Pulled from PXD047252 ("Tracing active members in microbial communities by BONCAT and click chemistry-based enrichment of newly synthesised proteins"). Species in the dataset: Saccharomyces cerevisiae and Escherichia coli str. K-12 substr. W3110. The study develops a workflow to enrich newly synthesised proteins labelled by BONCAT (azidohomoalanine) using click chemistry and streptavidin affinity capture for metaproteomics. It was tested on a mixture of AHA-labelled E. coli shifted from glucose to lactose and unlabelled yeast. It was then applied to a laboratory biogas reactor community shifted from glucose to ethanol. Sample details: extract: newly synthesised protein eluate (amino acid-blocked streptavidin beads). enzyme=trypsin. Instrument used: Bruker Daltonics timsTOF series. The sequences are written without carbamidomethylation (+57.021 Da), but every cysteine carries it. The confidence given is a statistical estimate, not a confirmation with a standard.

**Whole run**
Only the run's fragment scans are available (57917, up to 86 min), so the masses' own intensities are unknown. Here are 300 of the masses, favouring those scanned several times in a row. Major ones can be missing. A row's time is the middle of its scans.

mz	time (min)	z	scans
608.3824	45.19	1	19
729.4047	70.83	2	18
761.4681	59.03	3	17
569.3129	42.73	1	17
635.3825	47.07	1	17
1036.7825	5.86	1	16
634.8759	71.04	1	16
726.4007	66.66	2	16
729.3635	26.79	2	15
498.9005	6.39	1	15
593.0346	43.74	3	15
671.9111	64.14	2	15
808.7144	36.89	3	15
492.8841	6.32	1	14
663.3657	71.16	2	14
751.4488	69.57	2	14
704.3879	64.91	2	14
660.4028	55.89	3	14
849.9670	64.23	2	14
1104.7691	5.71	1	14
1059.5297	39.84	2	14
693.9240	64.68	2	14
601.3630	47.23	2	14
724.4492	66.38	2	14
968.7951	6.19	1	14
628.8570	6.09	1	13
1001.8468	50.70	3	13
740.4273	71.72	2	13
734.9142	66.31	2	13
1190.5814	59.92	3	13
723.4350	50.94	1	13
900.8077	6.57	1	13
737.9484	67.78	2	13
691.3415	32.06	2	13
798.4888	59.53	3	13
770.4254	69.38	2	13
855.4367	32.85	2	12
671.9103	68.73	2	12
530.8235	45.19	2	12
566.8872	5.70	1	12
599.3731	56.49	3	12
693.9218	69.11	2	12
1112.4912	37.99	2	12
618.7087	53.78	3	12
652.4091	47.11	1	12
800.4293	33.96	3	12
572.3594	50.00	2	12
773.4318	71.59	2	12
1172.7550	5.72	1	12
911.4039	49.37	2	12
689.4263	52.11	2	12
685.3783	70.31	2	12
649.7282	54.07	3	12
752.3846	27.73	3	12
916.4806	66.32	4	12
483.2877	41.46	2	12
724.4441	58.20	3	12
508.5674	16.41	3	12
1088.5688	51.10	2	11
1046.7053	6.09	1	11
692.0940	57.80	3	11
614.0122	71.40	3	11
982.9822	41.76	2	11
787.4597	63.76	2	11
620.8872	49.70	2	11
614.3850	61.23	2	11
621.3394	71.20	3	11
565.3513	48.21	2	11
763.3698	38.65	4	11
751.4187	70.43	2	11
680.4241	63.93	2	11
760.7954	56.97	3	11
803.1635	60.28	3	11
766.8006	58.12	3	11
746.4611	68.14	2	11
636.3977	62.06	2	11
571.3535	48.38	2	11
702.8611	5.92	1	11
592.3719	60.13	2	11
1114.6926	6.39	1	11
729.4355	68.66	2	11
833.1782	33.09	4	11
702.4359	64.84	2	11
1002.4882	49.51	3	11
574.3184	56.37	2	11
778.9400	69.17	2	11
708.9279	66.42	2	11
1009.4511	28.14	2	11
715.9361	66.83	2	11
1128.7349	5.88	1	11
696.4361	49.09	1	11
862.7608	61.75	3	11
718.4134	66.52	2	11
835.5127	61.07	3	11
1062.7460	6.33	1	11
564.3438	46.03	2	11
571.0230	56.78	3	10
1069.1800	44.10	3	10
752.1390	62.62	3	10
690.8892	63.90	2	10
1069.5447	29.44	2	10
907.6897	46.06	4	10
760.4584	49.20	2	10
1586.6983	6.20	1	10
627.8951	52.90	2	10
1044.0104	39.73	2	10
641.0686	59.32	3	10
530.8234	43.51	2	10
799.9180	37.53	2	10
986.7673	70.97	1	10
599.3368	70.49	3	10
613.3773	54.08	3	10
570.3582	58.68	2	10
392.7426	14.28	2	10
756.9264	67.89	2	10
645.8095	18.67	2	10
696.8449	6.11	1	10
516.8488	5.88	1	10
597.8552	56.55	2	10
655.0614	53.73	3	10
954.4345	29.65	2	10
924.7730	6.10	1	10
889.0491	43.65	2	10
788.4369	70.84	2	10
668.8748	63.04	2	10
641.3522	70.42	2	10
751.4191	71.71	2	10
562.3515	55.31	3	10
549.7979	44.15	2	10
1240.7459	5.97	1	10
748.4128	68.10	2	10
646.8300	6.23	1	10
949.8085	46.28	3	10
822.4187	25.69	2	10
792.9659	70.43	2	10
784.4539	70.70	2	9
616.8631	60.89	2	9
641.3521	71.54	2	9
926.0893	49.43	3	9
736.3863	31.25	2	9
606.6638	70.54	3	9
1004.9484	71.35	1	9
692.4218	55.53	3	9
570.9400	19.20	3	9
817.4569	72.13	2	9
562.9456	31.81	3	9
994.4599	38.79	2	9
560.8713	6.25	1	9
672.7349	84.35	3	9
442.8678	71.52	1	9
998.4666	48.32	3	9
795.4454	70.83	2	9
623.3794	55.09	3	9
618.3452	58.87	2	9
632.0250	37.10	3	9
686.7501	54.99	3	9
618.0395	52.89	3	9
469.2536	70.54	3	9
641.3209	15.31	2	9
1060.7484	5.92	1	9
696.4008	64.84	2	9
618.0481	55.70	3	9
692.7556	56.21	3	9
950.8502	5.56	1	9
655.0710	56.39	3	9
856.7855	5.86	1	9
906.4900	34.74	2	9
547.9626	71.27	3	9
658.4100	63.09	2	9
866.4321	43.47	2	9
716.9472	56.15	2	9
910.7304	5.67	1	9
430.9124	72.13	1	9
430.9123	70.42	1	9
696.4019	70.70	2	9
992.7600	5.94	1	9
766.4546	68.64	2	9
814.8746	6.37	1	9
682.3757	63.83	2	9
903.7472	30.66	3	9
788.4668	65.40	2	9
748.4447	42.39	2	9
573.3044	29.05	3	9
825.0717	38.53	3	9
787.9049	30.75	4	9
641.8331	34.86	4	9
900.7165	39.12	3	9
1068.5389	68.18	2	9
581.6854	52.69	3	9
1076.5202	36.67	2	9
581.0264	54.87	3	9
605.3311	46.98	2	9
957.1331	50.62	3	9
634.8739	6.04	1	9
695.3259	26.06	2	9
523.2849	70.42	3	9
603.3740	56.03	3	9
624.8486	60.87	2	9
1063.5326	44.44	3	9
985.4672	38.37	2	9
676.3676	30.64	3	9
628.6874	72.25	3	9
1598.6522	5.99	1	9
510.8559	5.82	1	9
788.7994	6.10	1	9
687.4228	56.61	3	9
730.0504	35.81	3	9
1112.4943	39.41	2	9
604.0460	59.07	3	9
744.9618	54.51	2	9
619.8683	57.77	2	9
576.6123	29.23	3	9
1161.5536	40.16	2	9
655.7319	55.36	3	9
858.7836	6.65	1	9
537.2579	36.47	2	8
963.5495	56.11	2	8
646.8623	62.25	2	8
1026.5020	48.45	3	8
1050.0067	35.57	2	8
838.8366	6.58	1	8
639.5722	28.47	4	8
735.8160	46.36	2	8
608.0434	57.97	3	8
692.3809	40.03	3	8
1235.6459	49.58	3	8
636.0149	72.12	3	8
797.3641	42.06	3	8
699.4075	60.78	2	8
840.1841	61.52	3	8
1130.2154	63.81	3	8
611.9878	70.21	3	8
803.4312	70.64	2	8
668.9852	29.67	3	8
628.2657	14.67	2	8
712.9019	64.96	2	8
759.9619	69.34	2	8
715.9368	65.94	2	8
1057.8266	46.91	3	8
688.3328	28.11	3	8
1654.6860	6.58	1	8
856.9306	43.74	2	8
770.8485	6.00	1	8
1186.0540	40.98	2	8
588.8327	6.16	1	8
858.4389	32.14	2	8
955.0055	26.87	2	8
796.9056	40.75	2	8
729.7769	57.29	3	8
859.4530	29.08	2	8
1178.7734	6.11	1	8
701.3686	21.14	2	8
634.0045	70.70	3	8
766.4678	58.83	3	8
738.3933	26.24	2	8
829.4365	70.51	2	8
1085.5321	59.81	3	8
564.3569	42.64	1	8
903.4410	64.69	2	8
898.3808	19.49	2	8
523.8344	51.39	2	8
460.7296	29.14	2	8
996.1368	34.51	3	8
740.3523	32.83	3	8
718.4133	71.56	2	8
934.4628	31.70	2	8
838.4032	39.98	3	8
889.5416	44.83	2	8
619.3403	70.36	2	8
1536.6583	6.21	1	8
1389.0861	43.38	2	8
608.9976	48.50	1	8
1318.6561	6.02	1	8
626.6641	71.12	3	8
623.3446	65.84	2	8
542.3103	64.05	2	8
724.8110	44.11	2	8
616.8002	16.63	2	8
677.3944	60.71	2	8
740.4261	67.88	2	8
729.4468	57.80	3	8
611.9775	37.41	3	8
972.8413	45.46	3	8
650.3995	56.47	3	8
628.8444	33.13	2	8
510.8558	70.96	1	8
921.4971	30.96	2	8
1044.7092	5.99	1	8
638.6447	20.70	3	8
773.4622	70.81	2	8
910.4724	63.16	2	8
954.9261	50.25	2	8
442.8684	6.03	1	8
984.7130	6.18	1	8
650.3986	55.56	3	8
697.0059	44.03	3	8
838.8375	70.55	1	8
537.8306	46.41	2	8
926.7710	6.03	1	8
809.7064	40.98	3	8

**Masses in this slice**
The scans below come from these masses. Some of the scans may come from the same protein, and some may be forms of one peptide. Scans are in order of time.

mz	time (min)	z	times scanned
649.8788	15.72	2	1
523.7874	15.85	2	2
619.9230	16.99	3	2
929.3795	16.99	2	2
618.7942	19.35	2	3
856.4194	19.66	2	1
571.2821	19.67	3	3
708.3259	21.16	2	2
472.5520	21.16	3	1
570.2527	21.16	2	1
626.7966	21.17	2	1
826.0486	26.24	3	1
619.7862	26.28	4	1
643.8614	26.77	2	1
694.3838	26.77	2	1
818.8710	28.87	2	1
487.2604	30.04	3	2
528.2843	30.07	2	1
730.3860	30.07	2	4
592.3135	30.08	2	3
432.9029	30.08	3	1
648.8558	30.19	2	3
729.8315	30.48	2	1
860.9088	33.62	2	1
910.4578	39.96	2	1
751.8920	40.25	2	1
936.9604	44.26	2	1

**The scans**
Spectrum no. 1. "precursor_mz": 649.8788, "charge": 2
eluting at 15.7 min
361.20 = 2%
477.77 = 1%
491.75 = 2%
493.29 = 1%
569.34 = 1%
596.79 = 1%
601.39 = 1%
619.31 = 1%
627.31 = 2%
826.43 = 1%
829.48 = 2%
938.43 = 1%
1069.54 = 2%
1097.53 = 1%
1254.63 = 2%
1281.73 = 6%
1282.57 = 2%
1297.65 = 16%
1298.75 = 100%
Labelled peaks: none made
Assignment: no peptide assigned

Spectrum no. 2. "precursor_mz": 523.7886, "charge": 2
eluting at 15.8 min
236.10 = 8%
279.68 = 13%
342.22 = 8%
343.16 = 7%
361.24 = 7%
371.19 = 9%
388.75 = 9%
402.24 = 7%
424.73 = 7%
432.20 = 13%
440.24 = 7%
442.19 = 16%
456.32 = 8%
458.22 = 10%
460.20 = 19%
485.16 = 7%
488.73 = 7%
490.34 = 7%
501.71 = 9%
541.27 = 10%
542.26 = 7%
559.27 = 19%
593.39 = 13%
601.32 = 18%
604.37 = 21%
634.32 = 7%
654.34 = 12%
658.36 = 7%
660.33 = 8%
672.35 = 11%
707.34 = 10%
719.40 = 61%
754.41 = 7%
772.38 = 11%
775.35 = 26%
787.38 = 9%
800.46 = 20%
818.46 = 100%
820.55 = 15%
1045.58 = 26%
Labelled peaks: {"361.24": "y3", "604.37": "y5", "719.40": "y6", "818.46": "y7", "787.38": "b7", "800.46": "y7-H2O", "458.22": "internal VDDK", "460.20": "internal DDKT"}
Assignment: EVVDDKTLK 0.99

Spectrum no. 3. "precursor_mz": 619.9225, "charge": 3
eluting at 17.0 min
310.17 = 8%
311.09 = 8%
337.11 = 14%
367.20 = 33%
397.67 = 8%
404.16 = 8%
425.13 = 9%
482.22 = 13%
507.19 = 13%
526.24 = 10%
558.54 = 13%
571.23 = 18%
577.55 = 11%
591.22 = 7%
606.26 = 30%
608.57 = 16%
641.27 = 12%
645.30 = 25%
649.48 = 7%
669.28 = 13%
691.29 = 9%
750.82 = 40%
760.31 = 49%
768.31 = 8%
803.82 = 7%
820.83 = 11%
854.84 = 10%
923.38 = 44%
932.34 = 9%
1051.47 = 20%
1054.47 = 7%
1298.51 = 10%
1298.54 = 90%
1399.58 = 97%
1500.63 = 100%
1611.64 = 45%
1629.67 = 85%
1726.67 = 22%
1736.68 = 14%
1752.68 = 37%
Labelled peaks: {"310.17": "y2", "367.20": "y3", "482.22": "y4", "760.31": "y6", "923.38": "y7", "1051.47": "y8", "526.24": "y8^2", "606.26": "y9^2", "1298.54": "y10", "1399.58": "y11", "1500.63": "y12", "750.82": "y12^2", "1629.67": "y13", "691.29": "y11-H2O^2"}
Assignment: NNETTSCKYDYDGYK 0.99

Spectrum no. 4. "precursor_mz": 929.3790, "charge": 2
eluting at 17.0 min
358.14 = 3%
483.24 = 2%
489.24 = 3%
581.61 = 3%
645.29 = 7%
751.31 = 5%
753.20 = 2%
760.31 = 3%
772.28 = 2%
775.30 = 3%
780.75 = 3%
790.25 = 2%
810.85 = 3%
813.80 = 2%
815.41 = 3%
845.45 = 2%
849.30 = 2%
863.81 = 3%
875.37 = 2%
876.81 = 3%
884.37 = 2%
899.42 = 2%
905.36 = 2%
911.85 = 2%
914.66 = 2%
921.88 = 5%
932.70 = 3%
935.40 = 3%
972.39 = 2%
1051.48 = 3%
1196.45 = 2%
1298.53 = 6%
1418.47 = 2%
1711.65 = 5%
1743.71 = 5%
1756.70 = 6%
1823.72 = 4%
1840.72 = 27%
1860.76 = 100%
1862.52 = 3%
Same neutral mass as scan 3, in a different charge state and at about the same time. Shared peaks include scan 3's y6, y8 and y10.
Labelled peaks: {"645.29": "y5", "760.31": "y6", "1051.48": "y8", "1298.53": "y10", "1743.71": "y14", "358.14": "b3", "935.40": "b8", "1711.65": "b14", "905.36": "y7-H2O", "790.25": "b7-NH3", "1196.45": "b10-NH3"}
Assignment: NNETTSCKYDYDGYK 0.99

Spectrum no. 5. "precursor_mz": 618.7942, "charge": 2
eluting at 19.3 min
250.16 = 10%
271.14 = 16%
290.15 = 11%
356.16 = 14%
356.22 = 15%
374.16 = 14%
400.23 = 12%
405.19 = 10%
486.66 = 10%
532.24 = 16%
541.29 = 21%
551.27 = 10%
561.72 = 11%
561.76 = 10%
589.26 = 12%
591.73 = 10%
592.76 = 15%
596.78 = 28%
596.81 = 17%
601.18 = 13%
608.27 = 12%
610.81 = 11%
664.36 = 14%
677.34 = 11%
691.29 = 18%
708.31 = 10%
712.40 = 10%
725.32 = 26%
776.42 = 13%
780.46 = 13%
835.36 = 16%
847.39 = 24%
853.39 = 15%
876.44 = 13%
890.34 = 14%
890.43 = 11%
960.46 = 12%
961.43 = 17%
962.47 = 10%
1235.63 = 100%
Labelled peaks: {"960.46": "y8", "691.29": "b6", "847.39": "b7", "961.43": "b8"}
Assignment: FEEAVDRNEK 0.40; none of these 0.60

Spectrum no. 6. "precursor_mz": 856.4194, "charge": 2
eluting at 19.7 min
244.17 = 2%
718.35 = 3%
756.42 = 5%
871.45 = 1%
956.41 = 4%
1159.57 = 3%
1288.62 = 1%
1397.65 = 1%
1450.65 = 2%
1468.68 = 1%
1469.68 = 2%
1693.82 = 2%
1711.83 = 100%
Labelled peaks: {"244.17": "y2", "756.42": "y7", "871.45": "y8", "1159.57": "y10", "1288.62": "y11", "718.35": "y12^2", "956.41": "b7", "1397.65": "b11", "1468.68": "b12", "1450.65": "b12-H2O", "1711.83": "precursor", "1469.68": "b12 isotope"}
Assignment: YLFECKDPESKAPK 0.99

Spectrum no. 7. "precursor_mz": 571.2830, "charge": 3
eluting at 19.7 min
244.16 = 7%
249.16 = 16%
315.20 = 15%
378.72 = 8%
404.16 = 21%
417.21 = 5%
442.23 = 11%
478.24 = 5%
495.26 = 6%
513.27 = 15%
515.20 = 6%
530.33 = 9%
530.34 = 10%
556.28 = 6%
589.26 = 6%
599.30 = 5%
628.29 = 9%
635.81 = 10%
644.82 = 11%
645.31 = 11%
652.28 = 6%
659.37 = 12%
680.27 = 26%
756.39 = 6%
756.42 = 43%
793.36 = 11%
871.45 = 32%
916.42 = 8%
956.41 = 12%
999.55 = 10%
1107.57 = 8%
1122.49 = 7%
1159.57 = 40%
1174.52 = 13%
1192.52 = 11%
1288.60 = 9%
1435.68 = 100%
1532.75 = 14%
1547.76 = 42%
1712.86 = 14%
Same neutral mass as scan 6, at another charge and at about the same time. Shared peaks include scan 6's b7, y2, y7, y8, y10 and y11.
Labelled peaks: {"244.16": "y2", "315.20": "y3", "530.33": "y5", "659.37": "y6", "756.42": "y7", "378.72": "y7^2", "871.45": "y8", "999.55": "y9", "1159.57": "y10", "1288.60": "y11", "644.82": "y11^2", "1435.68": "y12", "956.41": "b7", "635.81": "y11-H2O^2", "249.16": "a2", "404.16": "internal CKD", "442.23": "internal PESK", "513.27": "internal PESKA"}
Assignment: YLFECKDPESKAPK 0.99

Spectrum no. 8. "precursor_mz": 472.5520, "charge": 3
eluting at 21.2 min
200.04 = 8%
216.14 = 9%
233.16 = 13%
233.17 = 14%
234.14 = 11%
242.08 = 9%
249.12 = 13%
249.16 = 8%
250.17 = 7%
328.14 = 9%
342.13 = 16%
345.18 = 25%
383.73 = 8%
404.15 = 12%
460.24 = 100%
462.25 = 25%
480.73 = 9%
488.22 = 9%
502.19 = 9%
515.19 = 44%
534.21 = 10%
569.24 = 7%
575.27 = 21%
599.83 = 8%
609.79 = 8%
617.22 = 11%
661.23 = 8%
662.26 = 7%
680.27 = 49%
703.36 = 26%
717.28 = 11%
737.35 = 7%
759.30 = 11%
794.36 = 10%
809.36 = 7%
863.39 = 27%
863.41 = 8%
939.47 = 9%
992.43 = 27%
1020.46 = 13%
Compared with scan 6, the neutral mass is about 296.19 Da lighter. Moved by the same mass: scan 6's y7 to 460.24 (y4 here), y8 to 575.27 (y5 here), y10 to 863.39 (y7 here), y11 to 992.43 (y8 here).
Labelled peaks: {"234.14": "y2", "460.24": "y4", "575.27": "y5", "703.36": "y6", "863.39": "y7", "992.43": "y8", "345.18": "y3-H2O", "249.16": "a2", "342.13": "internal DPE"}
Assignment: YLFECKDPESK 0.99

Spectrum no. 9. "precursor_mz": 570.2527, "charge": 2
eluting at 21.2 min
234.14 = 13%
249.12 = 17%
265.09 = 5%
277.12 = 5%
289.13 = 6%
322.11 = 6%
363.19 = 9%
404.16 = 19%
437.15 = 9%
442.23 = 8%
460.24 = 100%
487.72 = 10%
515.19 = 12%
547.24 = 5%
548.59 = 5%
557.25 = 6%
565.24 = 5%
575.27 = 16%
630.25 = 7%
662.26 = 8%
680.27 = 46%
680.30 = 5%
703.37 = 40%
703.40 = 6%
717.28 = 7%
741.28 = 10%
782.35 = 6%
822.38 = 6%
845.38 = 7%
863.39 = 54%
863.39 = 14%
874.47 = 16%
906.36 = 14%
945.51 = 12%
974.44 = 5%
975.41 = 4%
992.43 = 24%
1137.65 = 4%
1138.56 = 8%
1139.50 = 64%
Compared with scan 8, the neutral mass is about 276.14 Da lighter. Shared peaks include scan 8's y2, y4, y5, y6, y7 and y8.
Labelled peaks: {"234.14": "y2", "363.19": "y3", "460.24": "y4", "575.27": "y5", "703.37": "y6", "863.39": "y7", "992.43": "y8", "277.12": "b2", "437.15": "b3", "565.24": "b4", "680.27": "b5", "906.36": "b7", "442.23": "y4-H2O", "557.25": "y5-H2O", "845.38": "y7-H2O", "974.44": "y8-H2O", "975.41": "y8-NH3", "487.72": "y8-H2O^2", "547.24": "b4-H2O", "662.26": "b5-H2O", "249.12": "a2", "1139.50": "precursor", "289.13": "internal CK", "404.16": "internal CKD"}
Assignment: FECKDPESK 0.99

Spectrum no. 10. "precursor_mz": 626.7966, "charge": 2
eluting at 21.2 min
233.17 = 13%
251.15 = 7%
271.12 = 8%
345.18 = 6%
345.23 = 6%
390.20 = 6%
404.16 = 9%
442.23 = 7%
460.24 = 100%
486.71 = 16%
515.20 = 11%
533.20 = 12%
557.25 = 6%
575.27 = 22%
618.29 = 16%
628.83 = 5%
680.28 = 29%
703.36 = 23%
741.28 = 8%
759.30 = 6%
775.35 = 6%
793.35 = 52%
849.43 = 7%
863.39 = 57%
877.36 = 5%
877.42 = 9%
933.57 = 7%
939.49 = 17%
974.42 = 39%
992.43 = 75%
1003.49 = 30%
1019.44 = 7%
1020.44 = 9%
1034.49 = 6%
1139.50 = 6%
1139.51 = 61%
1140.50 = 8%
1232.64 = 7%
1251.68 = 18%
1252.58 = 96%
Against scan 9, the neutral mass is about 113.09 Da heavier. Recurring here: that scan's y4, y5, y6, y7 and y8. Moved by the same mass: that scan's b2 to 390.20 (b3 here), b5 to 793.35 (b6 here), b7 to 1019.44 (b8 here).
Labelled peaks: {"460.24": "y4", "575.27": "y5", "703.36": "y6", "863.39": "y7", "992.43": "y8", "1139.51": "y9", "390.20": "b3", "793.35": "b6", "1019.44": "b8", "345.18": "y3-H2O", "442.23": "y4-H2O", "557.25": "y5-H2O", "974.42": "y8-H2O", "775.35": "b6-H2O", "233.17": "a2", "618.29": "precursor-NH3^2", "1252.58": "precursor", "404.16": "internal CKD", "533.20": "internal ECKD", "1020.44": "b8 isotope", "1140.50": "y9 isotope"}
Assignment: LFECKDPESK 0.99

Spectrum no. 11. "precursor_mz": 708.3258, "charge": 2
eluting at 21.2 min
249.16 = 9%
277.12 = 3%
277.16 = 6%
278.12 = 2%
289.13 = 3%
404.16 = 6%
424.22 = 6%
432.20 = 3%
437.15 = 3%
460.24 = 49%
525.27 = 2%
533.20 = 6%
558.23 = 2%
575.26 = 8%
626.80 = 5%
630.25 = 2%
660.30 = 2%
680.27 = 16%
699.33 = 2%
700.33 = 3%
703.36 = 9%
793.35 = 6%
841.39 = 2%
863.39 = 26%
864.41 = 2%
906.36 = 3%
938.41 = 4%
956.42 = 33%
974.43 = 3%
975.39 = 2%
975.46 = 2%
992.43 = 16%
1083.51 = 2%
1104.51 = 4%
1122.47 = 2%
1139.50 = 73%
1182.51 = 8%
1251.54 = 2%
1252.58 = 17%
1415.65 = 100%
Same neutral mass as scan 8, in a different charge state and at about the same time. Shared peaks include scan 8's y4, y5, y6, y7 and y8.
Labelled peaks: {"460.24": "y4", "575.26": "y5", "703.36": "y6", "863.39": "y7", "432.20": "y7^2", "992.43": "y8", "1139.50": "y9", "1252.58": "y10", "626.80": "y10^2", "424.22": "b3", "841.39": "b6", "956.42": "b7", "1182.51": "b9", "558.23": "y5-NH3", "974.43": "y8-H2O", "1122.47": "y9-NH3", "938.41": "b7-H2O", "1251.54": "b10-H2O", "249.16": "a2", "699.33": "precursor-H2O^2", "1415.65": "precursor", "277.12": "internal FE", "289.13": "internal CK", "404.16": "internal CKD", "437.15": "internal FEC", "533.20": "internal ECKD"}
Assignment: YLFECKDPESK 0.99

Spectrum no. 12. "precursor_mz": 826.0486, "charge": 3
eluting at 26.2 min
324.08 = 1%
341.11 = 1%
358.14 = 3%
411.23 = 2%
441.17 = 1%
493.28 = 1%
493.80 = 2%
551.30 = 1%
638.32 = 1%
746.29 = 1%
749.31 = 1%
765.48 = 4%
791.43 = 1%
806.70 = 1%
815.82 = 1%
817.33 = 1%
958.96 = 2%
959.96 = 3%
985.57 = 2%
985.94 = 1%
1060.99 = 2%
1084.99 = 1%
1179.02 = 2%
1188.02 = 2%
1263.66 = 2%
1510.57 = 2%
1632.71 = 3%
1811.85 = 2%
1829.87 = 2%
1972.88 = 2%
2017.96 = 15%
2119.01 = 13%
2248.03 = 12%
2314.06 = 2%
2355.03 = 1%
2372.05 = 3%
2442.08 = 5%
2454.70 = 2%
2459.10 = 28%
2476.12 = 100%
Against scan 3, the neutral mass is about 618.38 Da heavier. Moved by the same mass: scan 3's y3 to 985.57 (y8 here), y11 to 2017.96 (y16 here), y12 to 2119.01 (y17 here), y13 to 2248.03 (y18 here).
Labelled peaks: {"411.23": "y3", "765.48": "y6", "985.57": "y8", "493.28": "y8^2", "1263.66": "y10", "1829.87": "y14", "958.96": "y15^2", "2017.96": "y16", "2119.01": "y17", "2248.03": "y18", "358.14": "b3", "746.29": "b12^2", "1811.85": "y14-H2O", "341.11": "b3-NH3", "441.17": "b4-H2O", "2476.12": "precursor"}
Assignment: NNETTSCKYDYDGYKILTYK 0.90

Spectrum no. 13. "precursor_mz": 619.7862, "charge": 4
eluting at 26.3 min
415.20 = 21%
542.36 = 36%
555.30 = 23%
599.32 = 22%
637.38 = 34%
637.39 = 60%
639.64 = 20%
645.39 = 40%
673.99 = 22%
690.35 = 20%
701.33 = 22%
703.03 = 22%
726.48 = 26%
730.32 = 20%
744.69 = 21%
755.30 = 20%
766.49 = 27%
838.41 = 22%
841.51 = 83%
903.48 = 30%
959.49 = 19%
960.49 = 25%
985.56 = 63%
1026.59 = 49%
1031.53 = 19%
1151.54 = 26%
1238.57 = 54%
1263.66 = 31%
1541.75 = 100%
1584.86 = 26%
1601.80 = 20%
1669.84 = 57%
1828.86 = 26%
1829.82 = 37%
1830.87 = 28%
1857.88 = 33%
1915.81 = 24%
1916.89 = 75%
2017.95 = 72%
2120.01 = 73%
The same neutral mass as scan 12, in a different charge state and at about the same time. Recurring here: scan 12's y8, y10 and y16.
Labelled peaks: {"637.39": "y5", "985.56": "y8", "1263.66": "y10", "1541.75": "y12", "1669.84": "y13", "1916.89": "y15", "639.64": "y15^3", "2017.95": "y16"}
Assignment: NNETTSCKYDYDGYKILTYK 0.90

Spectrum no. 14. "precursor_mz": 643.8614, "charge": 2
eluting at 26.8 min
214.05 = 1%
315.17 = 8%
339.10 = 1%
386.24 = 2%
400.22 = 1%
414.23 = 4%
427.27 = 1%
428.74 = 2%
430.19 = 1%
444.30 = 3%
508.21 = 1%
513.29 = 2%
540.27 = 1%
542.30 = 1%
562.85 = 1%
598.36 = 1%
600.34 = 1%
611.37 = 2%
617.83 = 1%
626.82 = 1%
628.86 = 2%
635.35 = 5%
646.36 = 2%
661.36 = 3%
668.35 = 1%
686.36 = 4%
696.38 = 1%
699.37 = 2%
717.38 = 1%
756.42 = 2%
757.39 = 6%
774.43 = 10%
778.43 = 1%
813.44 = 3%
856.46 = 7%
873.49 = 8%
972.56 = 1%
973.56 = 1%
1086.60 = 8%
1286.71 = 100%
Labelled peaks: {"444.30": "y3", "646.36": "y5", "774.43": "y7", "873.49": "y8", "972.56": "y9", "1086.60": "y10", "600.34": "y11^2", "315.17": "b3", "414.23": "b4", "513.29": "b5", "427.27": "y3-NH3", "542.30": "y4-NH3", "686.36": "y6-NH3", "757.39": "y7-NH3", "856.46": "y8-NH3", "428.74": "y8-NH3^2", "386.24": "a4", "635.35": "precursor-NH3^2", "1286.71": "precursor", "973.56": "y9 isotope"}
Assignment: SLNVVAGSDLRR 0.99

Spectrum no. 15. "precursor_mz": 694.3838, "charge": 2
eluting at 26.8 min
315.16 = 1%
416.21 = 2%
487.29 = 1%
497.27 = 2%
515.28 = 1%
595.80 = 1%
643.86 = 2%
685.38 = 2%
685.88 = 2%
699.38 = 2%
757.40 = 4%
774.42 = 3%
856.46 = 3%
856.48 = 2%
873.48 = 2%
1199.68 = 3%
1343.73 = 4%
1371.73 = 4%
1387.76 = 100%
Relative to scan 14, the neutral mass is about 101.04 Da heavier. The peaks in common include that scan's y7 and y8. Moved by the same mass: that scan's b3 to 416.21 (b4 here), b4 to 515.28 (b5 here).
Labelled peaks: {"774.42": "y7", "873.48": "y8", "1199.68": "y11", "643.86": "y12^2", "416.21": "b4", "515.28": "b5", "685.38": "b7", "757.40": "y7-NH3", "856.46": "y8-NH3", "497.27": "b5-H2O", "685.88": "precursor-NH3^2", "1387.76": "precursor"}
Assignment: TSLNVVAGSDLRR 0.99

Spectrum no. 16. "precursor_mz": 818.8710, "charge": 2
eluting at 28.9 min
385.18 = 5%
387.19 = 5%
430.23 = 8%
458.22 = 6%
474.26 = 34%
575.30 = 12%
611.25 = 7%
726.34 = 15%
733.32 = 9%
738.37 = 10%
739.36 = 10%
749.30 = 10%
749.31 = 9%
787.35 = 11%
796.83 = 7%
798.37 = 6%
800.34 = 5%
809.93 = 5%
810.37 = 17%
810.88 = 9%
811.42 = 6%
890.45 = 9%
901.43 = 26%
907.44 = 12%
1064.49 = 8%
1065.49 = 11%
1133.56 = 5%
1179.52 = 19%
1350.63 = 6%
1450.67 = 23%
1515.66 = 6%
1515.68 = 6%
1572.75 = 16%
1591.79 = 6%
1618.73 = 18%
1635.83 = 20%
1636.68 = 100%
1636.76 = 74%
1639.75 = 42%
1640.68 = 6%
Labelled peaks: {"474.26": "y4", "575.30": "y5", "738.37": "y6", "901.43": "y7", "1064.49": "y8", "1179.52": "y9", "1450.67": "y12", "458.22": "b5", "430.23": "a5", "810.37": "precursor-NH3^2", "387.19": "internal TGLD"}
Assignment: GETGLDYYYTPETK 0.99

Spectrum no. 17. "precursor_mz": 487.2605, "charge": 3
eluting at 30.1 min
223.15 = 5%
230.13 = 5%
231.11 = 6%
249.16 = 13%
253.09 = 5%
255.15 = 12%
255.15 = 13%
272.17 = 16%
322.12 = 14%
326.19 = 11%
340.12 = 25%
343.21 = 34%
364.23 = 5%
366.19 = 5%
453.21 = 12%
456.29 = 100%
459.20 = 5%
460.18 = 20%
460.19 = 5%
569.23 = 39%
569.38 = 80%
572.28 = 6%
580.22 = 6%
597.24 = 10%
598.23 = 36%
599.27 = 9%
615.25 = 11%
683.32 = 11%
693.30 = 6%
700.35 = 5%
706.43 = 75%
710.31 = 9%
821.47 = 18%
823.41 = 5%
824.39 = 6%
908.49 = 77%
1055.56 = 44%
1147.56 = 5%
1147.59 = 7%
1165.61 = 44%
Labelled peaks: {"272.17": "y2", "343.21": "y3", "456.29": "y4", "569.38": "y5", "706.43": "y6", "821.47": "y7", "908.49": "y8", "1055.56": "y9", "255.15": "y2-NH3", "326.19": "y3-NH3", "1165.61": "y10-H2O", "249.16": "a2", "253.09": "internal DH", "322.12": "internal SDH-H2O", "340.12": "internal SDH", "364.23": "internal HII", "453.21": "internal SDHI"}
Assignment: YIQFSDHIIAPR 0.99

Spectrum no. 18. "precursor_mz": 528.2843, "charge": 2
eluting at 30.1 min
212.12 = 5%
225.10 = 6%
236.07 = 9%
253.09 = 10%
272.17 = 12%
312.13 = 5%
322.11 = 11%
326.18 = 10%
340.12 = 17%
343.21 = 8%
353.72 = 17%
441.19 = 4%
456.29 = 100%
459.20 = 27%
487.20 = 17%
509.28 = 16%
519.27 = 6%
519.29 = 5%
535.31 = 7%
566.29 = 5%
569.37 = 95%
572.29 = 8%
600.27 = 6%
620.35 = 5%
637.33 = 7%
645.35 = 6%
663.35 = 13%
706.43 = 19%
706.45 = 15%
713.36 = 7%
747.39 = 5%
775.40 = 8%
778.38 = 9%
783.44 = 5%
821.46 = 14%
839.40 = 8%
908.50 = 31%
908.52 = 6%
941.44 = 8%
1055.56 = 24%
Relative to scan 17, the neutral mass is about 404.21 Da lighter. Shared peaks include that scan's y2, y3, y4, y5, y6, y7 and y8.
Labelled peaks: {"272.17": "y2", "343.21": "y3", "456.29": "y4", "569.37": "y5", "706.43": "y6", "353.72": "y6^2", "821.46": "y7", "908.50": "y8", "487.20": "b4", "600.27": "b5", "713.36": "b6", "326.18": "y3-NH3", "459.20": "a4", "519.27": "precursor-H2O^2", "1055.56": "precursor", "225.10": "internal DH-CO", "253.09": "internal DH", "322.11": "internal SDH-H2O", "340.12": "internal SDH"}
Assignment: FSDHIIAPR 0.99

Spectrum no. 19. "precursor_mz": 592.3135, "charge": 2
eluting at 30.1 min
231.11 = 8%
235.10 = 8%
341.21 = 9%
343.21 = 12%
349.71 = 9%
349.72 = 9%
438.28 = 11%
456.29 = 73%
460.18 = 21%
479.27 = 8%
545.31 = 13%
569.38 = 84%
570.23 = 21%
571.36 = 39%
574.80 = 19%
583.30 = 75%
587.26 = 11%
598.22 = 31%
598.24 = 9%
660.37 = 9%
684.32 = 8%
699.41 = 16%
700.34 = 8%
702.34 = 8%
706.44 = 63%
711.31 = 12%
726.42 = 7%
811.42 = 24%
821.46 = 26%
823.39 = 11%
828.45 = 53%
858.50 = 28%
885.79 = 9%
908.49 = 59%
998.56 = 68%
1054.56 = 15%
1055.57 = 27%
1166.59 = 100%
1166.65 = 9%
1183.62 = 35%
Relative to scan 18, the neutral mass is about 128.06 Da heavier. Shared peaks include scan 18's y3, y4, y5, y6, y7 and y8.
Labelled peaks: {"343.21": "y3", "456.29": "y4", "569.38": "y5", "706.44": "y6", "821.46": "y7", "908.49": "y8", "1055.57": "y9", "438.28": "y4-H2O", "460.18": "b4-H2O", "598.22": "b5-NH3", "711.31": "b6-NH3", "583.30": "precursor-H2O^2", "1183.62": "precursor"}
Assignment: QFSDHIIAPR 0.99

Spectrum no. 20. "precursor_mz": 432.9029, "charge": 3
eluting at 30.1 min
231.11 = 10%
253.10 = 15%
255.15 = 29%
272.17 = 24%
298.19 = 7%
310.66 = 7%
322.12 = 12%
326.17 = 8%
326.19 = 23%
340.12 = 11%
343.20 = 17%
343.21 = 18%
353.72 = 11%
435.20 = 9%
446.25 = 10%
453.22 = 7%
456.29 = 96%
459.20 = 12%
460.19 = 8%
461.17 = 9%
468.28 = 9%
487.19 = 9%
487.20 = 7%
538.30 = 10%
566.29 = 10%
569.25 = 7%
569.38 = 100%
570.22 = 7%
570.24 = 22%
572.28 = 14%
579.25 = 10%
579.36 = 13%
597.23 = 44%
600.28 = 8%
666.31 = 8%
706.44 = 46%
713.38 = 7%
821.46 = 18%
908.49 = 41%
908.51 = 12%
Relative to scan 19, the neutral mass is about 113.07 Da heavier. The peaks in common include scan 19's y3, y4, y5, y6, y7 and y8.
Labelled peaks: {"272.17": "y2", "343.21": "y3", "456.29": "y4", "569.38": "y5", "706.44": "y6", "353.72": "y6^2", "821.46": "y7", "908.49": "y8", "255.15": "y2-NH3", "326.19": "y3-NH3", "340.12": "internal SDH", "487.19": "internal FSDH"}
Assignment: IQFSDHIIAPR 0.99

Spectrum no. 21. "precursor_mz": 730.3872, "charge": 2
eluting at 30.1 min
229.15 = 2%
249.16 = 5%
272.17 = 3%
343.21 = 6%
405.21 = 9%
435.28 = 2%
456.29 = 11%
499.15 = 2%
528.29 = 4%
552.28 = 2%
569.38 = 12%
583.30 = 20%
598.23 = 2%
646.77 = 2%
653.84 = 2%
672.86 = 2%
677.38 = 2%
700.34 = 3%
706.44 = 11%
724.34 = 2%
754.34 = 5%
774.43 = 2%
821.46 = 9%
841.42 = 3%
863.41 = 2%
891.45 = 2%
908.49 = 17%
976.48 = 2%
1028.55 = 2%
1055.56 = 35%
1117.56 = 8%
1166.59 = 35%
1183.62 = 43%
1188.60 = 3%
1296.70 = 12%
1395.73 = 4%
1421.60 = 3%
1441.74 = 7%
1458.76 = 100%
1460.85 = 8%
Same neutral mass as scan 17, at another charge and at about the same time. Shared peaks include scan 17's y2, y3, y4, y5, y6, y7, y8 and y9.
Labelled peaks: {"272.17": "y2", "343.21": "y3", "456.29": "y4", "569.38": "y5", "706.44": "y6", "821.46": "y7", "908.49": "y8", "1055.56": "y9", "528.29": "y9^2", "1183.62": "y10", "1296.70": "y11", "405.21": "b3", "552.28": "b4", "754.34": "b6", "1117.56": "b9", "1188.60": "b10", "891.45": "y8-NH3", "1166.59": "y10-NH3", "583.30": "y10-H2O^2", "249.16": "a2"}
Assignment: YIQFSDHIIAPR 0.99

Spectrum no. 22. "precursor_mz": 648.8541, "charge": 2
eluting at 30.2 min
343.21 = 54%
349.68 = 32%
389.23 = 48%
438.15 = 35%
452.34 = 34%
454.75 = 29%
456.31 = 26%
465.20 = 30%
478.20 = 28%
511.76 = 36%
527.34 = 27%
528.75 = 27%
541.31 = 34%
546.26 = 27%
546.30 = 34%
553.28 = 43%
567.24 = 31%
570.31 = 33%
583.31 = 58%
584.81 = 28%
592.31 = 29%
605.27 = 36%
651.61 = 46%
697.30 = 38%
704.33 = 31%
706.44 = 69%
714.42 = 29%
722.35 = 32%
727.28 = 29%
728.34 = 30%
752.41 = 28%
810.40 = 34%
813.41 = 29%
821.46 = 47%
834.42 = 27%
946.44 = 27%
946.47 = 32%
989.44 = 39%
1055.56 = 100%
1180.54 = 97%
The same neutral mass as scan 20, at another charge and at about the same time. The peaks in common include that scan's y3, y6 and y7.
Labelled peaks: {"343.21": "y3", "706.44": "y6", "821.46": "y7", "454.75": "y8^2", "1055.56": "y9", "592.31": "y10^2", "728.34": "b6", "583.31": "y10-H2O^2", "553.28": "b10-NH3^2"}
Assignment: IQFSDHIIAPR 0.99

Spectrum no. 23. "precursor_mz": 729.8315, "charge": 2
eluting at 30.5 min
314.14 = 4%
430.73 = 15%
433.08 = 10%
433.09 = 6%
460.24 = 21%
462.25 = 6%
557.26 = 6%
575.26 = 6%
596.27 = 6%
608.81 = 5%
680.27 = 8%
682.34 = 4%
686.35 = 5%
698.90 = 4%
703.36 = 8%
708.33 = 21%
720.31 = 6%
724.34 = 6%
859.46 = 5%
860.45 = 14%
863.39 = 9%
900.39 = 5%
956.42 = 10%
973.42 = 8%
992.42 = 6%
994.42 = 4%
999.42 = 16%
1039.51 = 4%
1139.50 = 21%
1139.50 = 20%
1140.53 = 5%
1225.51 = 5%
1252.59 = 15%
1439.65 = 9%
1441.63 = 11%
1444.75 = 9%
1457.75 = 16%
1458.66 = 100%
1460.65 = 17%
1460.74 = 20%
Compared with scan 11, the neutral mass is about 43.01 Da heavier. Shared peaks include that scan's y4, y5, y6, y7, y8, y9 and y10. Moved by the same mass: scan 11's b7 to 999.42, b9 to 1225.51.
Labelled peaks: {"460.24": "y4", "575.26": "y5", "703.36": "y6", "863.39": "y7", "992.42": "y8", "1139.50": "y9", "1252.59": "y10", "596.27": "b4", "999.42": "b7", "1225.51": "b9"}
Assignment: [+43.0058]-YLFECKDPESK 0.85; none of these 0.15

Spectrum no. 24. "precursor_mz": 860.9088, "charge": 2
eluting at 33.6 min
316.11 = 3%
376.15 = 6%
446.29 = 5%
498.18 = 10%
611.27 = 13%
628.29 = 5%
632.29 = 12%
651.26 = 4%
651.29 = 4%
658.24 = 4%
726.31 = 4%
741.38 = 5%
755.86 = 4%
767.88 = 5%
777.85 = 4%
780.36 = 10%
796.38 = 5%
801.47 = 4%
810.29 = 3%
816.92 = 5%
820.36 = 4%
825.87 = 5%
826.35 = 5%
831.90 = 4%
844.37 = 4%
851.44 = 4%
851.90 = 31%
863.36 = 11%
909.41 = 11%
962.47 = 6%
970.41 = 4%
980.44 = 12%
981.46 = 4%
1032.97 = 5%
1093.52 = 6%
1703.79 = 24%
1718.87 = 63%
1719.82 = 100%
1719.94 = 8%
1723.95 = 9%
Labelled peaks: {"780.36": "y7", "909.41": "y8", "980.44": "y9", "1093.52": "y10", "628.29": "b5", "741.38": "b6", "498.18": "b4-NH3", "611.27": "b5-NH3", "851.90": "precursor-H2O^2"}
Assignment: QQEELLAEFNASDAR 0.90

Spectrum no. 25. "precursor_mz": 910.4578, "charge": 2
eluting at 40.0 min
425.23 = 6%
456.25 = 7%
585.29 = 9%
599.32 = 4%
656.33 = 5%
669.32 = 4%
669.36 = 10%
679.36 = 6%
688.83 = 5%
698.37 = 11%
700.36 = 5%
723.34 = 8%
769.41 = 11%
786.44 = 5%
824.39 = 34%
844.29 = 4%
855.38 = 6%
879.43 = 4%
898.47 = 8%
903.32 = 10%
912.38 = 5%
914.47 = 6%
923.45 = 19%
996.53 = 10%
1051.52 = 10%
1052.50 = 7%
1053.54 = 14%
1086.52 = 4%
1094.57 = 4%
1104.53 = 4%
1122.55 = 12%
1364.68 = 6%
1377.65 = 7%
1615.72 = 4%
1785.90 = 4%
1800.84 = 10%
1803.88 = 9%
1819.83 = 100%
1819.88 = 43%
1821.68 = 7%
Labelled peaks: {"723.34": "y6", "824.39": "y7", "923.45": "y8", "1051.52": "y9", "1122.55": "y10", "1364.68": "y12", "456.25": "b5", "585.29": "b6", "698.37": "b7", "769.41": "b8", "996.53": "b10"}
Assignment: GVAVEELAQVTTDNFAR 0.90

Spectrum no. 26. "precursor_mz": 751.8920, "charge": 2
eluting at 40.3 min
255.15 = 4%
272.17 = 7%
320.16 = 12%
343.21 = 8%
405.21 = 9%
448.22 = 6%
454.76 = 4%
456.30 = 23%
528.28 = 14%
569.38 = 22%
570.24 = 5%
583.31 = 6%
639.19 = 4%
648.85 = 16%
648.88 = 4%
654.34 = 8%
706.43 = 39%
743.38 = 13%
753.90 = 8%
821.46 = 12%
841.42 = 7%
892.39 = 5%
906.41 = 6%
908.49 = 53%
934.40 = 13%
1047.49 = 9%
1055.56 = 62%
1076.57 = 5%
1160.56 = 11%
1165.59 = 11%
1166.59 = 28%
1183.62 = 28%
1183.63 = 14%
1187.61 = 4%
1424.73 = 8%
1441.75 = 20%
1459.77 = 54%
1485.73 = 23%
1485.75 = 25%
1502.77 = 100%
Relative to scan 21, the neutral mass is about 43.01 Da heavier. The peaks in common include that scan's y4, y5, y6, y7, y8, y9, y9^2 and y10. Moved by the same mass: scan 21's b3 to 448.22, b9 to 1160.56.
Labelled peaks: {"272.17": "y2", "343.21": "y3", "456.30": "y4", "569.38": "y5", "706.43": "y6", "821.46": "y7", "908.49": "y8", "454.76": "y8^2", "1055.56": "y9", "528.28": "y9^2", "1183.62": "y10", "648.85": "y11^2", "320.16": "b2", "448.22": "b3", "934.40": "b7", "1047.49": "b8", "1160.56": "b9", "255.15": "y2-NH3", "1166.59": "y10-NH3", "583.31": "y10-H2O^2", "906.41": "a7", "743.38": "precursor-NH3^2", "1502.77": "precursor"}
Assignment: [+43.0058]-YIQFSDHIIAPR 0.85; none of these 0.15

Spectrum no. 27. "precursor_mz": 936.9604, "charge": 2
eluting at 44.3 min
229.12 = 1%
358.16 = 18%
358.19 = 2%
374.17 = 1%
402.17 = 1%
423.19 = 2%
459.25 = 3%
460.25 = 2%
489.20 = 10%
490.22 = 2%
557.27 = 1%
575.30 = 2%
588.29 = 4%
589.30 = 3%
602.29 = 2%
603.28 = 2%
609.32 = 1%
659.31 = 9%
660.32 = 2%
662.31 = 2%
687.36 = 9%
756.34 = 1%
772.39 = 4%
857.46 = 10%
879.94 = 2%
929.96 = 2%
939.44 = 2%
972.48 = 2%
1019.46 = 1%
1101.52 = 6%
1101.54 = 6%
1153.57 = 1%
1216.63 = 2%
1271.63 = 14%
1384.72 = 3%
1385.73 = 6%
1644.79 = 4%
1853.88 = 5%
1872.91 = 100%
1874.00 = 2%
Labelled peaks: {"459.25": "y3", "588.29": "y4", "687.36": "y5", "857.46": "y7", "972.48": "y8", "1101.54": "y9", "1271.63": "y11", "1384.72": "y12", "1644.79": "y14", "229.12": "b2", "358.16": "b3", "489.20": "b4", "602.29": "b5", "659.31": "b6", "772.39": "b7", "1872.91": "precursor", "374.17": "internal IEM"}
Assignment: DIEMIGIEDGIVEFHR 0.99

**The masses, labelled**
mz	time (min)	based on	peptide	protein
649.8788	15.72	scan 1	no label	-
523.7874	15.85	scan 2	EVVDDKTLK	CDC19
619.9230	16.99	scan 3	NNETTSCKYDYDGYK	zinT
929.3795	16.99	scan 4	NNETTSCKYDYDGYK	zinT
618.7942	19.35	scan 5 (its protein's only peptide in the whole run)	FEEAVDRNEK (only a guess)	OM45, if the peptide is right (rests on one peptide)
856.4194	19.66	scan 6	YLFECKDPESKAPK	zinT
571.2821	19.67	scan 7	YLFECKDPESKAPK	zinT
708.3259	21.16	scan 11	YLFECKDPESK	zinT
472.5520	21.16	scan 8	YLFECKDPESK	zinT
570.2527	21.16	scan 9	FECKDPESK	zinT
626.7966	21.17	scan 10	LFECKDPESK	zinT
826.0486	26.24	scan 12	NNETTSCKYDYDGYKILTYK	zinT
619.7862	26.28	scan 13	NNETTSCKYDYDGYKILTYK	zinT
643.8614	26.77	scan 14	SLNVVAGSDLRR	CDC19
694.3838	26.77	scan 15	TSLNVVAGSDLRR	CDC19
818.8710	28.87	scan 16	GETGLDYYYTPETK	ycfH
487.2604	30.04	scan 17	YIQFSDHIIAPR	zinT
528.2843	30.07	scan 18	FSDHIIAPR	zinT
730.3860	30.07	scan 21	YIQFSDHIIAPR	zinT
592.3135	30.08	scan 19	QFSDHIIAPR	zinT
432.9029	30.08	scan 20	IQFSDHIIAPR	zinT
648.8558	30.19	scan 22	IQFSDHIIAPR	zinT
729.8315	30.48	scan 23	[+43.0058]-YLFECKDPESK	zinT
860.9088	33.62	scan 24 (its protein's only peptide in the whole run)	QQEELLAEFNASDAR	rsmB (rests on one peptide)
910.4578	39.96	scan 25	GVAVEELAQVTTDNFAR	ycfH
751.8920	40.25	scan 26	[+43.0058]-YIQFSDHIIAPR	zinT
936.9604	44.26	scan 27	DIEMIGIEDGIVEFHR	zinT

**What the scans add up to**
- Scans 2, 14 and 15: 3 peptides of Pyruvate kinase 1 (CDC19, P00549, Saccharomyces cerevisiae). These scans cover residues 8-20 and 156-164 of its 500 residues.
- Scans 3, 4, 6, 7, 8, 9, 10, 11, 12, 13, 17, 18, 19, 20, 21, 22, 23, 26 and 27: 11 peptides of Metal-binding protein ZinT (zinT, P76344). These scans cover residues 104-139 and 147-172 of its 216 residues.
- Scans 16 and 25: 2 peptides of Uncharacterized metal-dependent hydrolase YcfH (ycfH, P0AFQ9). These scans cover residues 93-106 and 236-252 of its 265 residues.